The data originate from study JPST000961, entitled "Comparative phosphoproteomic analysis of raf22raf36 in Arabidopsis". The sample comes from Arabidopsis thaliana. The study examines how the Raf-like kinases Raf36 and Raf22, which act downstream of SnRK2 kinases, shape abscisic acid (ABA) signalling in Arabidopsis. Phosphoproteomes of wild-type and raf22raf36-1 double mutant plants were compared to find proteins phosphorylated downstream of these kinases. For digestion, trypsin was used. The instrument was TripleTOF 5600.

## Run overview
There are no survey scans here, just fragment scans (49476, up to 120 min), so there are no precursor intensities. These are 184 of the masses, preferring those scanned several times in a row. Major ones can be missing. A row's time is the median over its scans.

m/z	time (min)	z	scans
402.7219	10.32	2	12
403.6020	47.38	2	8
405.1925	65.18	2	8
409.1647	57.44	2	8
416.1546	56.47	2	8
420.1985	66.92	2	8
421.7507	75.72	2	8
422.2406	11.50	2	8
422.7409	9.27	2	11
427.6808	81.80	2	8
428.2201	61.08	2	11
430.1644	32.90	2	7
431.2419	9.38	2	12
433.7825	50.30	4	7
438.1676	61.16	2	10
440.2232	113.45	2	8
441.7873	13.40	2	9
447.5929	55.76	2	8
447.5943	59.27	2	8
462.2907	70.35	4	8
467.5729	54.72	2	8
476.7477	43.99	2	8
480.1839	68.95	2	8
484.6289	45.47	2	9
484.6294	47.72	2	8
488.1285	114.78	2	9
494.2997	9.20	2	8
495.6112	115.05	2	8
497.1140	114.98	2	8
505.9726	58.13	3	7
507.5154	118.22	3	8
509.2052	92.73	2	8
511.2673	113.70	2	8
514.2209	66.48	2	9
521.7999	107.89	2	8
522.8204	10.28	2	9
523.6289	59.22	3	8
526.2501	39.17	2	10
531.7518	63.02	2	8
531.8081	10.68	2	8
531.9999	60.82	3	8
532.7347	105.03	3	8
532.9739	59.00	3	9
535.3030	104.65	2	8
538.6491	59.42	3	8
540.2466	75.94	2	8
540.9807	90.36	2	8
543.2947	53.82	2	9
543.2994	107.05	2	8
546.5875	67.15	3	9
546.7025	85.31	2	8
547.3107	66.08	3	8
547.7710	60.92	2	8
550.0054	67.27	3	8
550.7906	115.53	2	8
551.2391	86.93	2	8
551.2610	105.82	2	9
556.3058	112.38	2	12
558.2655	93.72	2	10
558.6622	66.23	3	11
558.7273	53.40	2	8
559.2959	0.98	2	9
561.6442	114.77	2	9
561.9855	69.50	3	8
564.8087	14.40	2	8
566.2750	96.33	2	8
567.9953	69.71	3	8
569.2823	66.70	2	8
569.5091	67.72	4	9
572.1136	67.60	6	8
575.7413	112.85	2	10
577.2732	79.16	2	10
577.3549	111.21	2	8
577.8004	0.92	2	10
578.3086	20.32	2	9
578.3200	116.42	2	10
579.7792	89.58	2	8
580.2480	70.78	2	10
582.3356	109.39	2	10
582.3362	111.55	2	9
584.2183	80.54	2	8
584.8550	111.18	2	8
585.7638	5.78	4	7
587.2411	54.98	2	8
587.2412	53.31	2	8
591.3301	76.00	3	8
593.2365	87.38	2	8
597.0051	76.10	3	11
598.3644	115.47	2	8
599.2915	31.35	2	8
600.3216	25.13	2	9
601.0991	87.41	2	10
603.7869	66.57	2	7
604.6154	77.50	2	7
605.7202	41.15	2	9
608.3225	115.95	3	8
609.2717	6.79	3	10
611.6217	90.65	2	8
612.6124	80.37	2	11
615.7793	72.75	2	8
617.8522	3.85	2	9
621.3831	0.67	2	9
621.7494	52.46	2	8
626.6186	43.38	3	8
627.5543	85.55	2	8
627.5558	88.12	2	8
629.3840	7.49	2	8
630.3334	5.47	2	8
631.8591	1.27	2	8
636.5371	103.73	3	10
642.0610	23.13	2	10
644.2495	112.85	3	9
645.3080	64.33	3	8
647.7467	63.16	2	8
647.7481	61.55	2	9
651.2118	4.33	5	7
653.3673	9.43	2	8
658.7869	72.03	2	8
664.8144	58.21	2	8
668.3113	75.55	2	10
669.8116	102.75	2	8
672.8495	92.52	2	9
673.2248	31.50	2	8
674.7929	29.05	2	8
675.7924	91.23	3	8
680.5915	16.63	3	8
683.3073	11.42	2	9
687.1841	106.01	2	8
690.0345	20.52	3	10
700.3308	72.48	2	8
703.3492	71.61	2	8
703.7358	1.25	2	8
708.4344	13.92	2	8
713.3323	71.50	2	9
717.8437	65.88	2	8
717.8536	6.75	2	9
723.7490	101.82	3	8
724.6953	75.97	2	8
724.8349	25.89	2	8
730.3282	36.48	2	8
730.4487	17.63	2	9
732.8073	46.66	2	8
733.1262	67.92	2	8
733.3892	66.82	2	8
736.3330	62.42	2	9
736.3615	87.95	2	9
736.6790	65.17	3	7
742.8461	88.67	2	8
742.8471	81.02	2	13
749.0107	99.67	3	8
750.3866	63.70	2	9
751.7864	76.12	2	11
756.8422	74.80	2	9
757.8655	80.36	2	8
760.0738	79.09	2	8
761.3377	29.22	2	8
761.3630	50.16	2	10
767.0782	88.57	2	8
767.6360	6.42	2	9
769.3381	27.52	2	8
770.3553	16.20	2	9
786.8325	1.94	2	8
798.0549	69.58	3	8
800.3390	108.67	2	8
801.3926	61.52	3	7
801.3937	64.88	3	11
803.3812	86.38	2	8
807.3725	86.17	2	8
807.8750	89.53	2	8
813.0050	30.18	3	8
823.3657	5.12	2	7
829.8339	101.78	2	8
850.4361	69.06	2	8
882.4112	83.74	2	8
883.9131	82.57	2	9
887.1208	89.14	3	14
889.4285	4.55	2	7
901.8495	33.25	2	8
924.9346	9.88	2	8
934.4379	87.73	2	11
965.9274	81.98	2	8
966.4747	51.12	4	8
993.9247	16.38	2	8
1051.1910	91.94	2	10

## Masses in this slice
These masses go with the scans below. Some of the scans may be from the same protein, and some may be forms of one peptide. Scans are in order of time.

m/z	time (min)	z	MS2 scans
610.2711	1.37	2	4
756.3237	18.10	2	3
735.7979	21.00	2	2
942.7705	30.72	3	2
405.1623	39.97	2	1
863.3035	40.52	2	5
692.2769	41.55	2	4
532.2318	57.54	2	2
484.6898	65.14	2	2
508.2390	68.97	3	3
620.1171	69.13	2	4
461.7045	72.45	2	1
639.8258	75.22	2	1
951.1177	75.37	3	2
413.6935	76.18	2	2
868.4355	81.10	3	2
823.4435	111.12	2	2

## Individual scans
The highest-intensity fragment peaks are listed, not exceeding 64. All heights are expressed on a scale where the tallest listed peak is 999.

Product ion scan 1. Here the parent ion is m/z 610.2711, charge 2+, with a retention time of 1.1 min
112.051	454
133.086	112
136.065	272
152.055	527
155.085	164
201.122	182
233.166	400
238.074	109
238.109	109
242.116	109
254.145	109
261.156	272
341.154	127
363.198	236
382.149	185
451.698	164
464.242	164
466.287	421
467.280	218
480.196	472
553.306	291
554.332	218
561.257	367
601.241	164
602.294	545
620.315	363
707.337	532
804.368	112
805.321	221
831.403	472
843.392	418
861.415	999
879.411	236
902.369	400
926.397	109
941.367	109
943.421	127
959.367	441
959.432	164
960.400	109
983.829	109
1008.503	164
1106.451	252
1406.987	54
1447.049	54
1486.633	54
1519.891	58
Fragment matches: y9-H3PO4 = 861.415, y7-H3PO4 = 707.337, y9²⁺ = 480.196, y9 = 959.367, a2 = 233.166, y8 = 902.369, b2 = 261.156, y10 = 1106.451, y3 = 363.198, y7 = 805.321, y4 = 464.242, y9-H2O = 941.367
Peptide call: IFGPSS[Phospho]STTSR
Conf.: long shot
Other possibilities: IFGPSSS[Phospho]TTSR [long shot]; IFGPS[Phospho]SSTTSR [long shot]
Positional isomers that this scan does not fully resolve.

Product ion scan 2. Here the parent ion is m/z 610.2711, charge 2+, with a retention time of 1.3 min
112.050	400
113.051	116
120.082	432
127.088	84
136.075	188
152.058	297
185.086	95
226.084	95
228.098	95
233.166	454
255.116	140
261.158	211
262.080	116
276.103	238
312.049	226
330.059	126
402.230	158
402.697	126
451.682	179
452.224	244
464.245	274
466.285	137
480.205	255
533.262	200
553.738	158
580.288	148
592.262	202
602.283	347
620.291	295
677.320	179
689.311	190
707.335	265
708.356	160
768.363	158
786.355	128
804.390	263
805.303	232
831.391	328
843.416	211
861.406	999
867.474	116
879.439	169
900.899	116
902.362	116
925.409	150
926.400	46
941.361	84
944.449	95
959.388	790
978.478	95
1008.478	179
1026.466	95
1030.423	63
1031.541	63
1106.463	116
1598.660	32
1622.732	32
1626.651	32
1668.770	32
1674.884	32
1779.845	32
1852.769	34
Fragment matches: y9-H3PO4 = 861.406, y9 = 959.388, a2 = 233.166, imm F = 120.082, y6-H3PO4 = 620.291, y4 = 464.245, y7-H3PO4 = 707.335, y8-H3PO4 = 804.390, y7 = 805.303, b2 = 261.158, y5-H3PO4 = 533.262, y10-H3PO4 = 1008.478, y8²⁺ = 451.682, y10²⁺ = 553.738, y8-H3PO4²⁺ = 402.697, y10 = 1106.463, y8 = 902.362, y9-H2O = 941.361
Peptide call: IFGPSSS[Phospho]TTSR
Conf.: very likely
Other possibilities: IFGPSS[Phospho]STTSR [long shot]
Positional isomers that this scan does not fully resolve.

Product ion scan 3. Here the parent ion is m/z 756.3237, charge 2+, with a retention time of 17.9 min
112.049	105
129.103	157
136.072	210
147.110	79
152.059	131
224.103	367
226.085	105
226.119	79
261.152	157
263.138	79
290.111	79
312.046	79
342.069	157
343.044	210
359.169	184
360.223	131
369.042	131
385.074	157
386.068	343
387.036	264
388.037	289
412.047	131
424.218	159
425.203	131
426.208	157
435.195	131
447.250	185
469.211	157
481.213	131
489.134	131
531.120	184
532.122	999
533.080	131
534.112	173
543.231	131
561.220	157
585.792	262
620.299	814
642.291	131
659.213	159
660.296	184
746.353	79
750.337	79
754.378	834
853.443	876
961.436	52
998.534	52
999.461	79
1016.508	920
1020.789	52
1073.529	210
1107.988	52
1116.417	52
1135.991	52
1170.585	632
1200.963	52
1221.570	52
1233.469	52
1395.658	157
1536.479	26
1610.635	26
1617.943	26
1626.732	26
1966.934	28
Fragment matches: y9 = 1016.508, y8 = 853.443, y7 = 754.378, y12-H3PO4²⁺ = 620.299, y11 = 1170.585, y11²⁺ = 585.792, y10 = 1073.529, y4 = 447.250, b7-H3PO4 = 660.296, b6 = 659.213, y1-H2O = 129.103, y2 = 261.152, b3 = 342.069, b6-H3PO4 = 561.220, y3 = 360.223, YV internal = 263.138, y9-NH3 = 999.461, b12-H2O = 1233.469
Peptide call: SSS[Phospho]PGYVGSYSVNK
Conf.: very likely
Other possibilities: S[Phospho]SSPGYVGSYSVNK [long shot]; SS[Phospho]SPGYVGSYSVNK [long shot]
Positional isomers that this scan does not fully resolve.

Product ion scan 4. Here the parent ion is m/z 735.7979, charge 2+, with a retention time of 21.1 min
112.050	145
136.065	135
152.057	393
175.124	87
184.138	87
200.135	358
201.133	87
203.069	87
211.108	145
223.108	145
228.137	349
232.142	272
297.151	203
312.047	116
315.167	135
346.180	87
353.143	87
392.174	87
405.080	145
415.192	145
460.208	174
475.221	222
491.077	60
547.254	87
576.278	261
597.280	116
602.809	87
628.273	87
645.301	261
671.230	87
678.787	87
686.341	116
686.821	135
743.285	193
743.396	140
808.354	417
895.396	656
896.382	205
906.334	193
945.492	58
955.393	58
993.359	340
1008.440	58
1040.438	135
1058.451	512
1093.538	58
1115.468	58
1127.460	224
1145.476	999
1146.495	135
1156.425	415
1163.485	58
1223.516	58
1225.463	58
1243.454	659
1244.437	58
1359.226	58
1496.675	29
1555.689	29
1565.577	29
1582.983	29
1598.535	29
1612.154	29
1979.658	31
Fragment matches: y11-H3PO4 = 1145.476, y11 = 1243.454, y9-H3PO4 = 895.396, y10-H3PO4 = 1058.451, y8-H3PO4 = 808.354, y10 = 1156.425, a2 = 200.135, b2 = 228.137, y9 = 993.359, y2 = 232.142, y6 = 576.278, y7-H3PO4 = 645.301, y5 = 475.221, b3-H2O = 297.151, y7 = 743.285, y8 = 906.334, b2-NH3 = 211.108, b3 = 315.167, precursor-H3PO4²⁺ = 686.821, b5-H2O = 547.254, y12²⁺ = 678.787, y11-H2O = 1225.463
Peptide call: NLSYSYS[Phospho]TGADGR
Conf.: near certain
Other possibilities: none in contention

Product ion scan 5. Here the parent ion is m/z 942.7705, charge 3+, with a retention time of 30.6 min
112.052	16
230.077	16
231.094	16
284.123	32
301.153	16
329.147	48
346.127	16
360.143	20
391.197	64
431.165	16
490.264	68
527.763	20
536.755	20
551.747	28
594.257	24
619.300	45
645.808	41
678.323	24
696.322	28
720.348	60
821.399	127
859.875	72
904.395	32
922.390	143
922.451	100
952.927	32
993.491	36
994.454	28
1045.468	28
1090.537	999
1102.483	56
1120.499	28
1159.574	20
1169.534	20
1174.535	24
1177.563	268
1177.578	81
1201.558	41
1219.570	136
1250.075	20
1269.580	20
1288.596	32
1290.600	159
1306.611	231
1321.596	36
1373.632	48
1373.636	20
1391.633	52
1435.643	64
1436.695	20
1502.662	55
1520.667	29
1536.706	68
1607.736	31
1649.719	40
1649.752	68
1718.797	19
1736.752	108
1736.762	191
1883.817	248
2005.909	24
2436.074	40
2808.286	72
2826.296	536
Fragment matches: y10 = 1090.537, precursor = 2826.296, y11 = 1177.563, y12 = 1306.611, b16 = 1736.762, b12 = 1290.600, b8 = 922.390, b11 = 1219.570, y7 = 821.399, y8 = 922.451, b16-H2O²⁺ = 859.875, y4 = 490.264, y14 = 1536.706, y3 = 391.197, y13 = 1435.643, y6 = 720.348, b10-H2O = 1102.483, b14-H2O = 1502.662, b13 = 1391.633, b13-H2O = 1373.632, b3 = 329.147, y5 = 619.300, b12²⁺ = 645.808, b11-H2O = 1201.558, b15 = 1649.719, b23 = 2436.074, y9 = 993.491, y12-H2O = 1288.596, b8-H2O = 904.395, b18²⁺ = 952.927, y15 = 1607.736, b14 = 1520.667, b10 = 1120.499, b10-H2O²⁺ = 551.747, b13²⁺ = 696.322, b19-H2O²⁺ = 994.454, b20-NH3²⁺ = 1045.468, b19 = 2005.909, TEE internal = 360.143, y11-H2O = 1159.574, b2 = 230.077, a3 = 301.153, EES internal = 346.127
Peptide call: N[Deamidated]NVPEHETPTVATEESPATTTEVTDR
Conf.: likely
Other possibilities: NN[Deamidated]VPEHETPTVATEESPATTTEVTDR [long shot]
Positional isomers that this scan does not fully resolve.

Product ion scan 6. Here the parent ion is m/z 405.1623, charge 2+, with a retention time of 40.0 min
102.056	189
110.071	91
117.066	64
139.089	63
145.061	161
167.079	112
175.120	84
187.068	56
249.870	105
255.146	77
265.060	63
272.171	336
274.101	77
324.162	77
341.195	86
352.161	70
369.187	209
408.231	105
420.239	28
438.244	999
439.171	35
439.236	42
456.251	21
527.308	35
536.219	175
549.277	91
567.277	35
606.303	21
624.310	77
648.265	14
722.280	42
Fragment matches: y4-H3PO4 = 438.244, y2 = 272.171, imm E = 102.056, y4 = 536.219, b2 = 145.061, y3-H3PO4 = 341.195, y1 = 175.120, y6-H3PO4 = 624.310, y2-NH3 = 255.146, b3 = 274.101, a2 = 117.066, PS[Phospho] internal = 265.060, y6 = 722.280, y3 = 439.171
Peptide call: SGEPS[Phospho]PR
Conf.: near certain
Other possibilities: none in contention

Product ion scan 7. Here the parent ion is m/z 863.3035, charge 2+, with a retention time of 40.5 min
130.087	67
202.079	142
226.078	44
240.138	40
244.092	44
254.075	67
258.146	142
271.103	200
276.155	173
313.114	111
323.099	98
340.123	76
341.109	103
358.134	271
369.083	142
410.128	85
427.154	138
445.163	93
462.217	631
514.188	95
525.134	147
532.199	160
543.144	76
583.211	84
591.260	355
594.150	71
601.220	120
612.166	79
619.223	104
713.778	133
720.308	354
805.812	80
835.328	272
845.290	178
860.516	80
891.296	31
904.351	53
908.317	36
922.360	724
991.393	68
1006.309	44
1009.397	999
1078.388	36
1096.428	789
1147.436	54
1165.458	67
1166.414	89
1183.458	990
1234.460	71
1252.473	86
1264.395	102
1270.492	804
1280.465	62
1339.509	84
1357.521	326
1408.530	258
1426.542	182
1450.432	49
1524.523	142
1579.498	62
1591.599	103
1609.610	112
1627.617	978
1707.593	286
Fragment matches: y9 = 1009.397, y11 = 1183.458, y12 = 1270.492, y10 = 1096.428, y8 = 922.360, y4 = 462.217, y5 = 591.260, y6 = 720.308, y13 = 1357.521, y7 = 835.328, b4-H3PO4 = 358.134, b3-H3PO4 = 271.103, y14-H3PO4 = 1426.542, y2 = 276.155, b6-H3PO4 = 532.199, b5-H2O = 525.134, b2 = 202.079, y2-H2O = 258.146, b3 = 369.083, y14 = 1524.523, y14-H3PO4²⁺ = 713.778, b7-H3PO4 = 619.223, b12 = 1264.395, b5-H3PO4 = 445.163, b12-H3PO4 = 1166.414, y12-H2O = 1252.473, y13-H2O = 1339.509, b6-H2O = 612.166, b5 = 543.144, y9-H2O = 991.393, y11-H2O = 1165.458, y1-NH3 = 130.087, b15 = 1579.498, y8-H2O = 904.351, b14 = 1450.432, b10 = 1006.309, b10-H3PO4 = 908.317
Peptide call: SNS[Phospho]SSSSSSDEEGEEK
Conf.: near certain
Other possibilities: none in contention

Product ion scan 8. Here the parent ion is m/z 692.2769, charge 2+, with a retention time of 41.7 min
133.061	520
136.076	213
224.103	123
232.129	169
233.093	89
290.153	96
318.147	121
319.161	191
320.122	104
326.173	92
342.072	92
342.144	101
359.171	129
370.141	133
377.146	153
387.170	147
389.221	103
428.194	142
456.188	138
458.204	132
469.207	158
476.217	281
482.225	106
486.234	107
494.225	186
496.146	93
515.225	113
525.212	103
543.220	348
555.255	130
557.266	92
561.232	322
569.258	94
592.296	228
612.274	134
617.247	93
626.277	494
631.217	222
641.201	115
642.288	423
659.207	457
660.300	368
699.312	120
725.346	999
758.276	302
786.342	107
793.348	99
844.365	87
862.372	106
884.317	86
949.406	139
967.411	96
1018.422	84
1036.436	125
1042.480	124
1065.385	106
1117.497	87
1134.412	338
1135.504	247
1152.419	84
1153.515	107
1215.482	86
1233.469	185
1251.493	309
Relative to scan 3, this peptide measures about 128.09 Da lighter. Recurring here: scan 3's b3 and b6. Moved by the same mass: scan 3's y2 to 133.061 (y1 here), y3 to 232.129 (y2 here), y4 to 319.161 (y3 here), y7 to 626.277 (y6 here), y8 to 725.346 (y7 here).
Fragment matches: y7 = 725.346, y1 = 133.061, y6 = 626.277, b6 = 659.207, b7-H3PO4 = 660.300, b11-H2O = 1134.412, b6-H3PO4 = 561.232, b12 = 1251.493, b7 = 758.276, a6 = 631.217, imm Y = 136.076, y3 = 319.161, b12-H2O = 1233.469, y2 = 232.129, y10 = 1042.480, PGY internal = 318.147, b6-H2O = 641.201, b12-H3PO4 = 1153.515, y4 = 482.225, b10 = 1065.385, b10-H3PO4 = 967.411, y5 = 569.258, b5 = 496.146, b3 = 342.072, b9-H2O = 884.317, b11 = 1152.419
Peptide call: SSS[Phospho]PGYVGSYSVN
Conf.: toss-up
Other possibilities: S[Phospho]SSPGYVGSYSVN [long shot]; SS[Phospho]SPGYVGSYSVN [long shot]
Positional isomers that this scan does not fully resolve.

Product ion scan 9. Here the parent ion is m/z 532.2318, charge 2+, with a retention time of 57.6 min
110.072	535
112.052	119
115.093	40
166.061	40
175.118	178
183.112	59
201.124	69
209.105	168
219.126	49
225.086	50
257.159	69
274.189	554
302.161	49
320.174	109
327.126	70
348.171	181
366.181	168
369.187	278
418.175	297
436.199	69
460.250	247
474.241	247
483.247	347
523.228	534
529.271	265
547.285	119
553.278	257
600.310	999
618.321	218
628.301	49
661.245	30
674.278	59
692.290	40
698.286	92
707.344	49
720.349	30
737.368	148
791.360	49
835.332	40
Fragment matches: y6-H3PO4 = 600.310, y2 = 274.189, imm H = 110.072, precursor-H2O²⁺ = 523.228, precursor-H3PO4²⁺ = 483.247, y7²⁺ = 418.175, y7-H3PO4²⁺ = 369.187, y5-H3PO4 = 529.271, y4 = 460.250, b3-H2O = 348.171, y1 = 175.118, HA internal = 209.105, b3 = 366.181, y7-H3PO4 = 737.368, y6 = 698.286, a2 = 201.124, y2-NH3 = 257.159, b8-H3PO4 = 791.360, b7-H3PO4 = 692.290, y7 = 835.332, b6 = 661.245
Peptide call: EVHAS[Phospho]GEVR
Conf.: near certain
Other possibilities: none in contention

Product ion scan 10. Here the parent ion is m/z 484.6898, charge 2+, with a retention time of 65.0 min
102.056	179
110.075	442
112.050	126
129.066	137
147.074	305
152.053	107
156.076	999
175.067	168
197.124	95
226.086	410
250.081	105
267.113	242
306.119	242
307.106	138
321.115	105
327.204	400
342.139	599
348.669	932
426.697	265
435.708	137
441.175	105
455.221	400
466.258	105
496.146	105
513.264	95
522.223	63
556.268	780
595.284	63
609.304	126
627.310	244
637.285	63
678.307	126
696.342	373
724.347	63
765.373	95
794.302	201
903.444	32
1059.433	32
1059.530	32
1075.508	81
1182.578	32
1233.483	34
Fragment matches: y1 = 156.076, y7-H3PO4²⁺ = 348.669, y5 = 556.268, y3 = 342.139, y4 = 455.221, y7-H3PO4 = 696.342, a2 = 147.074, y6 = 627.310, y2-H2O = 267.113, y7 = 794.302, imm E = 102.056, precursor-H3PO4²⁺ = 435.708, y6-H2O = 609.304, y8²⁺ = 441.175, b5-H2O = 496.146
Peptide call: SSS[Phospho]ATLGEH
Conf.: near certain
Other possibilities: none in contention

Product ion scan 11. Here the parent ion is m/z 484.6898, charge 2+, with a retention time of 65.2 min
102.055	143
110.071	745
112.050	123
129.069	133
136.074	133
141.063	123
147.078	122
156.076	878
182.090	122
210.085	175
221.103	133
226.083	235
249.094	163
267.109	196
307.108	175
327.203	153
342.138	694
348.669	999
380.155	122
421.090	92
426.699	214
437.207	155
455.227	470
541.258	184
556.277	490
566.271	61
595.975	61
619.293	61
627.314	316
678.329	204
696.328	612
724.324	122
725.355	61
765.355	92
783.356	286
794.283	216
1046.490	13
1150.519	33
The same precursor as scan 10 and at about the same time. Shared peaks include scan 10's y1, y3, y4, y5 and y6.
Fragment matches: y7-H3PO4²⁺ = 348.669, y1 = 156.076, imm H = 110.071, y3 = 342.138, y7-H3PO4 = 696.328, y5 = 556.277, y4 = 455.227, y6 = 627.314, y8-H3PO4 = 783.356, y2-H2O = 267.109, imm E = 102.055, a2 = 147.078
Peptide call: SSS[Phospho]ATLGEH
Conf.: likely
Other possibilities: SS[Phospho]SATLGEH [long shot]; S[Phospho]SSATLGEH [long shot]
Positional isomers that this scan does not fully resolve.

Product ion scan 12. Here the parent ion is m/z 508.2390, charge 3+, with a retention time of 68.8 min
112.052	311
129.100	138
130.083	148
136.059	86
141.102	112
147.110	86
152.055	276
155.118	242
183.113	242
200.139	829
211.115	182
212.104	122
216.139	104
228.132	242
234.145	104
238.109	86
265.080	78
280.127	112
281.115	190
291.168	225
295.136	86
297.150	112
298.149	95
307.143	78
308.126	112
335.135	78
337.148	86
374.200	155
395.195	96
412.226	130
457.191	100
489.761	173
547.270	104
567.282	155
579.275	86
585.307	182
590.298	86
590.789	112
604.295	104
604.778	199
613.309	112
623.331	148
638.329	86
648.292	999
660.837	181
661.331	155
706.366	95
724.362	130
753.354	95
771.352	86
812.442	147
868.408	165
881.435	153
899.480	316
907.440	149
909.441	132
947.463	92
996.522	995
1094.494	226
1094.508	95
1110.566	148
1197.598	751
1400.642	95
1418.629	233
Fragment matches: y12²⁺ = 648.292, y10-H3PO4 = 996.522, a2 = 200.139, y12-H3PO4 = 1197.598, y9-H3PO4 = 899.480, b2 = 228.132, y10 = 1094.494, y3 = 291.168, y11²⁺ = 604.778, y6-H3PO4 = 585.307, y4-H3PO4 = 374.200, PSARPN internal = 623.331, y11-H3PO4 = 1110.566, y8-H3PO4 = 812.442, NP internal = 212.104, b3-H2O = 297.150, y2 = 234.145, y1 = 147.110
Peptide call: NLSNPSARPNT[Phospho]GSK
Conf.: very likely
Other possibilities: none in contention

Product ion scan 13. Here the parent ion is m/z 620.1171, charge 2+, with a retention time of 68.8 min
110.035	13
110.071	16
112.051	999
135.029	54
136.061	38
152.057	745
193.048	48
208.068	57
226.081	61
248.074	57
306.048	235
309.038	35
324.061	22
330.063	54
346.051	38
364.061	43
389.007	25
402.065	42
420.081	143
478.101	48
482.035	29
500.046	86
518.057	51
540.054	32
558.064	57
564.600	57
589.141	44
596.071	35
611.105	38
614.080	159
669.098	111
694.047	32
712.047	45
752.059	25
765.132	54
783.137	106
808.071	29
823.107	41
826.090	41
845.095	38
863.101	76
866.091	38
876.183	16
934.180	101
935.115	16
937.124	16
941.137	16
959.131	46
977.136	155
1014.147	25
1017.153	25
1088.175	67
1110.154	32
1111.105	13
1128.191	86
Fragment matches: nothing assigned
Peptide call: unassigned

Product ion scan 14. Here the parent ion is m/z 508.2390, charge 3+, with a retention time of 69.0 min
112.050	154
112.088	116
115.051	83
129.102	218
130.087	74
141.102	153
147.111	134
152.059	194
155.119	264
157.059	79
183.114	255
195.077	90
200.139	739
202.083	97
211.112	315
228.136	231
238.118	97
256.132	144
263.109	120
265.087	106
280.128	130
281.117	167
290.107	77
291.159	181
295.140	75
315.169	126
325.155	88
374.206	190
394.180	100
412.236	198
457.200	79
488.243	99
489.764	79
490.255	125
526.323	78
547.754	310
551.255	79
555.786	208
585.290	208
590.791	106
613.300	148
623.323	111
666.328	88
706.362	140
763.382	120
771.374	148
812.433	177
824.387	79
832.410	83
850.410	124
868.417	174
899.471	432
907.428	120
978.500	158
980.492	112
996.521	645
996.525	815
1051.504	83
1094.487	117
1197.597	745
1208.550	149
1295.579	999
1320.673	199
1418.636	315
The same precursor as scan 12 and at about the same time. A modification may sit on another residue here, which would move the fragments between the two sites. The peaks in common include scan 12's b2, y1 and y10.
Fragment matches: y12 = 1295.579, y12-H3PO4 = 1197.597, a2 = 200.139, y10-H3PO4 = 996.521, y9-H3PO4 = 899.471, b2-NH3 = 211.112, y10²⁺ = 547.754, b2 = 228.136, y1-H2O = 129.102, y11-H3PO4²⁺ = 555.786, y6-H3PO4 = 585.290, y4-H3PO4 = 374.206, y8-H3PO4 = 812.433, y11 = 1208.550, b6 = 613.300, PSA internal = 256.132, y1 = 147.111, b3 = 315.169, y10 = 1094.487, imm R-NH3 = 112.088, y5-H3PO4 = 488.243, SN internal = 202.083, PSA-H2O internal = 238.118, b7-H2O = 666.328, y1-NH3 = 130.087
Peptide call: NLSNPSARPNTGS[Phospho]K
Conf.: likely
Other possibilities: NLSNPSARPNT[Phospho]GSK [long shot]
Positional isomers that this scan does not fully resolve.

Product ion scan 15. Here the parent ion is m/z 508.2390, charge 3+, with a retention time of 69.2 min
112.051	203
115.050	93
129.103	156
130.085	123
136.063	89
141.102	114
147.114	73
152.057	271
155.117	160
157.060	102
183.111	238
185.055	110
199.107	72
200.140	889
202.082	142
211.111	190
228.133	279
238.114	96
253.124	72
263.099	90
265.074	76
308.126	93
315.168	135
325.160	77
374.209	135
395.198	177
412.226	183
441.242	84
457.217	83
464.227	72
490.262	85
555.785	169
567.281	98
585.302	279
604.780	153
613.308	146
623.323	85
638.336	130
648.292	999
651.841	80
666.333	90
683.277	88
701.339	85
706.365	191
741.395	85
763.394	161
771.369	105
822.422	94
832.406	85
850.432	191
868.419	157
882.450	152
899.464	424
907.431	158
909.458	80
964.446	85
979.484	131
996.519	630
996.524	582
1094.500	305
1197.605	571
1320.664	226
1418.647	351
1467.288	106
Same precursor as scan 12 and at about the same time. A modification may sit on another residue here, which would move the fragments between the two sites. The peaks in common include scan 12's b2, y1, y10, y11²⁺ and y12²⁺.
Fragment matches: y12²⁺ = 648.292, a2 = 200.140, y10-H3PO4 = 996.524, y12-H3PO4 = 1197.605, y9-H3PO4 = 899.464, y10 = 1094.500, b2 = 228.133, y6-H3PO4 = 585.302, b2-NH3 = 211.111, y11-H3PO4²⁺ = 555.785, y1-H2O = 129.103, y11²⁺ = 604.780, SN internal = 202.082, b3 = 315.168, y4-H3PO4 = 374.209, y1-NH3 = 130.085, b8-H2O = 822.422, b7-H2O = 666.333, y6 = 683.277, PSARPN internal = 623.323, y7-H3PO4 = 741.395, y1 = 147.114
Peptide call: NLSNPSARPNTGS[Phospho]K
Conf.: likely
Other possibilities: NLSNPSARPNT[Phospho]GSK [long shot]
Positional isomers that this scan does not fully resolve.

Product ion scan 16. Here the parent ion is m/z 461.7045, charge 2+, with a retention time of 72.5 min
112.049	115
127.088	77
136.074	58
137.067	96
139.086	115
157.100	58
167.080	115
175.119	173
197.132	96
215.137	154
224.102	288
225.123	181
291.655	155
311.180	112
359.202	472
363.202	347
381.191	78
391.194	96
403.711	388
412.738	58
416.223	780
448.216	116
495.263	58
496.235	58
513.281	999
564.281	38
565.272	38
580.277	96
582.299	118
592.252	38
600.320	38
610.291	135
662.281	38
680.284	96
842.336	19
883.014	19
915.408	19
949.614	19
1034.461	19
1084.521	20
Fragment matches: y5 = 513.281, y4 = 416.223, y3 = 359.202, b2-H2O = 225.123, y1 = 175.119, y6-H3PO4²⁺ = 291.655, a2 = 215.137, y6-H3PO4 = 582.299, y6 = 680.284, y5-H2O = 495.263
Peptide call: ELS[Phospho]PGPSR
Conf.: very likely
Other possibilities: none in contention

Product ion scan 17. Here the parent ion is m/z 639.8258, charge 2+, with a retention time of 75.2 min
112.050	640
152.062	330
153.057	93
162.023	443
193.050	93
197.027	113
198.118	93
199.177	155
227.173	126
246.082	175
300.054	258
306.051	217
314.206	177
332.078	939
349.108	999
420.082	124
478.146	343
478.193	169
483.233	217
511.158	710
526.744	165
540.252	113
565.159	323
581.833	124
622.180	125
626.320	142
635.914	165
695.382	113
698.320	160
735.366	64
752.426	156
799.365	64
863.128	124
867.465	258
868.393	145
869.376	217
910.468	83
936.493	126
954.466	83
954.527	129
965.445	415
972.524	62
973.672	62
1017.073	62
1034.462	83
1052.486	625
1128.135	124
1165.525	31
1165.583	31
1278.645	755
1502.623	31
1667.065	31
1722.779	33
Fragment matches: nothing assigned
Peptide call: unassigned

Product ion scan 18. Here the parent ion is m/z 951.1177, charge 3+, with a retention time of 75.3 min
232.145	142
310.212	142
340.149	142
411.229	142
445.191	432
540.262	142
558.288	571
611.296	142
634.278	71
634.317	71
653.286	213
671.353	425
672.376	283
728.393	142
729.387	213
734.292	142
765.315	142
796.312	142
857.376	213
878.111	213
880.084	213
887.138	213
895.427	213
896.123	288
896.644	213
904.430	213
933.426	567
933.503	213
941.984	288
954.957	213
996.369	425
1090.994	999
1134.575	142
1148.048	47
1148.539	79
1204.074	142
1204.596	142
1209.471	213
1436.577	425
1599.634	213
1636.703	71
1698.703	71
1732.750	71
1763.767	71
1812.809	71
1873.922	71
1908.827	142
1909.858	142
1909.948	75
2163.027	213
Fragment matches: nothing assigned
Peptide call: no reliable match

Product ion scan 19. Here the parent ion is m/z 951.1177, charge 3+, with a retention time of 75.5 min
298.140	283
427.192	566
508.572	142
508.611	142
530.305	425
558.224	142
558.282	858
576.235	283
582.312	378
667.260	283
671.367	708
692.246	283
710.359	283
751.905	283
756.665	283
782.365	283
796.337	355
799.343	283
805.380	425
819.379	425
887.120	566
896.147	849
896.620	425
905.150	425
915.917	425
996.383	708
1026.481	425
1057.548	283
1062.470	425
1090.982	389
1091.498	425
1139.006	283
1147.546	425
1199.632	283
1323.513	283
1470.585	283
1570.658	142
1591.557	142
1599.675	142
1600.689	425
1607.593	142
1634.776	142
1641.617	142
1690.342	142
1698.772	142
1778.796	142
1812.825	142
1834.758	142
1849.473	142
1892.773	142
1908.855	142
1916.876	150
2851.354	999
Fragment matches: precursor = 2851.354, b5 = 558.282, b6 = 671.367, y7 = 996.383, y19²⁺ = 1147.546, b3-H2O = 298.140, b7-H2O = 710.359, y12 = 1599.675, y13 = 1698.772
Peptide call: DVTELIGNTPLVYLNNVAEGC[Glutathione]VGR
Conf.: long shot
Other possibilities: none in contention

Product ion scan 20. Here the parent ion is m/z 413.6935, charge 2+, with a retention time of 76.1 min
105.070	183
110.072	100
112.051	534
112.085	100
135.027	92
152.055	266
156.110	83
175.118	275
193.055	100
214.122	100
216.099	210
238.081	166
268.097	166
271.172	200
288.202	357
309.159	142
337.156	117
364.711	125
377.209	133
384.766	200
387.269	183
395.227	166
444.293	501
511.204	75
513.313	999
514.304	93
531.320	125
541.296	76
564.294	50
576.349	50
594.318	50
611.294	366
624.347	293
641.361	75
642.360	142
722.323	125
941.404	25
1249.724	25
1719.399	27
Fragment matches: y5-H3PO4 = 513.313, y4 = 444.293, y5 = 611.294, y2 = 288.202, y1 = 175.118, b2 = 216.099, y2-NH3 = 271.172, y3 = 387.269, precursor-H3PO4²⁺ = 364.711, y6-NH3 = 722.323, imm R-NH3 = 112.085, y6-H3PO4 = 641.361
Peptide call: SQS[Phospho]GVLR
Conf.: near certain
Other possibilities: none in contention

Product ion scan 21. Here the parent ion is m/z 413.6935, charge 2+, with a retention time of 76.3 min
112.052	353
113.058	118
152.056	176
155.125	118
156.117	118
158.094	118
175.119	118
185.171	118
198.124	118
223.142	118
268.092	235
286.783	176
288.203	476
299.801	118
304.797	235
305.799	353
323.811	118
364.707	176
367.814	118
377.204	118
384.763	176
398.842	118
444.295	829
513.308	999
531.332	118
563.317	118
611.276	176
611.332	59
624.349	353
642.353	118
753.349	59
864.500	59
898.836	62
The same precursor as scan 20 and at about the same time. A modification may sit on another residue here, which would move the fragments between the two sites. Recurring here: scan 20's y1, y2 and y4.
Fragment matches: y5-H2O = 513.308, y4 = 444.295, y2 = 288.203, precursor-H3PO4²⁺ = 364.707, y1-NH3 = 158.094, y1 = 175.119, y5 = 531.332, y6-NH3 = 642.353
Peptide call: S[Phospho]QSGVLR
Conf.: likely
Other possibilities: SQS[Phospho]GVLR [long shot]
Positional isomers that this scan does not fully resolve.

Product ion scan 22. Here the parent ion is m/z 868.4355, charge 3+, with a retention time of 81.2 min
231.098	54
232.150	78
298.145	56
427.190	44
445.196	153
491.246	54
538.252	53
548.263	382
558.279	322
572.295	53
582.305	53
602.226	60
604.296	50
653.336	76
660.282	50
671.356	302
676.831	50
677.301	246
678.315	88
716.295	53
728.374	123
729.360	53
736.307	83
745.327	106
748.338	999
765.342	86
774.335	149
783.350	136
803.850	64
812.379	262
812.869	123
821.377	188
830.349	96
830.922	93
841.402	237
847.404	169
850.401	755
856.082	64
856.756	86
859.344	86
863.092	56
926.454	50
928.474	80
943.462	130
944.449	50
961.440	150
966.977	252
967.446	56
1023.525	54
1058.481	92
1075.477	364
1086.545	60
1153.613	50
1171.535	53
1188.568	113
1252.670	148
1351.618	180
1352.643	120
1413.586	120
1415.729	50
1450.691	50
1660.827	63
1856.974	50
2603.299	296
Fragment matches: y7 = 748.338, y5 = 548.263, y10 = 1075.477, b5 = 558.279, b6 = 671.356, precursor = 2603.299, y18²⁺ = 966.977, y6 = 677.301, y12 = 1351.618, y8 = 847.404, b4 = 445.196, y9 = 961.440, b12 = 1252.670, b9 = 943.462, b7 = 728.374, y11 = 1188.568, y15²⁺ = 830.922, y10-NH3 = 1058.481, b6-H2O = 653.336, y15 = 1660.827, b3-H2O = 298.145, y4 = 491.246, TE internal = 231.098, y19²⁺ = 1023.525, y10²⁺ = 538.252, y11-NH3 = 1171.535, y6-NH3 = 660.282, b9-NH3 = 926.454, b11 = 1153.613, b13 = 1415.729, y13 = 1450.691, b4-H2O = 427.190
Peptide call: DVTELIGNTPLVYLNNVAEGC[Carbamidomethyl]VGR
Conf.: very likely
Other possibilities: none in contention

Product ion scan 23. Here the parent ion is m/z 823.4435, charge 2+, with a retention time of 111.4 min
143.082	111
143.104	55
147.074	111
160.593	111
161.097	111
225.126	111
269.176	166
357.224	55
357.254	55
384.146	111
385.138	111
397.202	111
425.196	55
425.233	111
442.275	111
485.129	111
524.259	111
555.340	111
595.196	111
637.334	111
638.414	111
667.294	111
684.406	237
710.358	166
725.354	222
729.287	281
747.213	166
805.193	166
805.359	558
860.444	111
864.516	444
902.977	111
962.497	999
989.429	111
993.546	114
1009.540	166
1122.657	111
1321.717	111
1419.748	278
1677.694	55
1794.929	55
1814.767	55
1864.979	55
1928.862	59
Fragment matches: y8 = 962.497, y8-H3PO4 = 864.516, y12²⁺ = 710.358, b9 = 1009.540, y9-H3PO4 = 993.546, b4-NH3 = 425.233, b5 = 555.340, y5 = 637.334, y6-H3PO4 = 638.414, b10 = 1122.657, y12-H3PO4 = 1321.717, y3 = 357.254
Peptide call: IISQLEPEVLS[Phospho]PIK
Conf.: near certain
Other possibilities: none in contention

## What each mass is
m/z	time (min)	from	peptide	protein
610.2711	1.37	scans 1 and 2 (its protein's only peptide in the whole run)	IFGPSSS[Phospho]TTSR (site uncertain)	At1g49730 (rests on one peptide)
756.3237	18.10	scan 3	SSS[Phospho]PGYVGSYSVNK (site uncertain)	RRM domain-containing protein (A0A5S9XA36)
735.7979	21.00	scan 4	NLSYSYS[Phospho]TGADGR	ABCB19
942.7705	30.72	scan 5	N[Deamidated]NVPEHETPTVATEESPATTTEVTDR (site uncertain)	COR47
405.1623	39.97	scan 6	SGEPS[Phospho]PR	SYP121
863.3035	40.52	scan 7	SNS[Phospho]SSSSSSDEEGEEK	COR47
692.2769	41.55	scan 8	SSS[Phospho]PGYVGSYSVN (site uncertain)	RRM domain-containing protein (A0A5S9XA36)
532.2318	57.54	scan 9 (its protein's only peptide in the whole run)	EVHAS[Phospho]GEVR	SRK2A (rests on one peptide)
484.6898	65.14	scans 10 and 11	SSS[Phospho]ATLGEH	Sporulation-specific protein (F4HZS8)
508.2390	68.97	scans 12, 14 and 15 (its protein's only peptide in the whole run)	NLSNPSARPNT[Phospho]GSK	TIF3D1 (rests on one peptide)
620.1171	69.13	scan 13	no label	-
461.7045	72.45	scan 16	ELS[Phospho]PGPSR	RRM domain-containing protein (A0A5S9XA36)
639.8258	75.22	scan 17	no label	-
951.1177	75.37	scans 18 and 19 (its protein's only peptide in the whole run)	DVTELIGNTPLVYLNNVAEGC[Glutathione]VGR (only a guess)	OASA1, if the peptide is right (rests on one peptide)
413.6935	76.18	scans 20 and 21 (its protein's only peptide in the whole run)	SQS[Phospho]GVLR	CID10 (rests on one peptide)
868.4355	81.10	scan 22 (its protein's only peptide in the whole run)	DVTELIGNTPLVYLNNVAEGC[Carbamidomethyl]VGR	OASA1 (rests on one peptide)
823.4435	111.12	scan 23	IISQLEPEVLS[Phospho]PIK	MKK2

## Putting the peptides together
- Scans 3, 8 and 16: 3 peptides of RRM domain-containing protein (C24_LOCUS11950, A0A5S9XA36). These scans cover residues 187-194 and 472-485 of its 521 residues.
- Scans 5 and 7: 2 peptides of Dehydrin COR47 (COR47, P31168). These scans cover residues 7-32 and 107-122 of its 265 residues.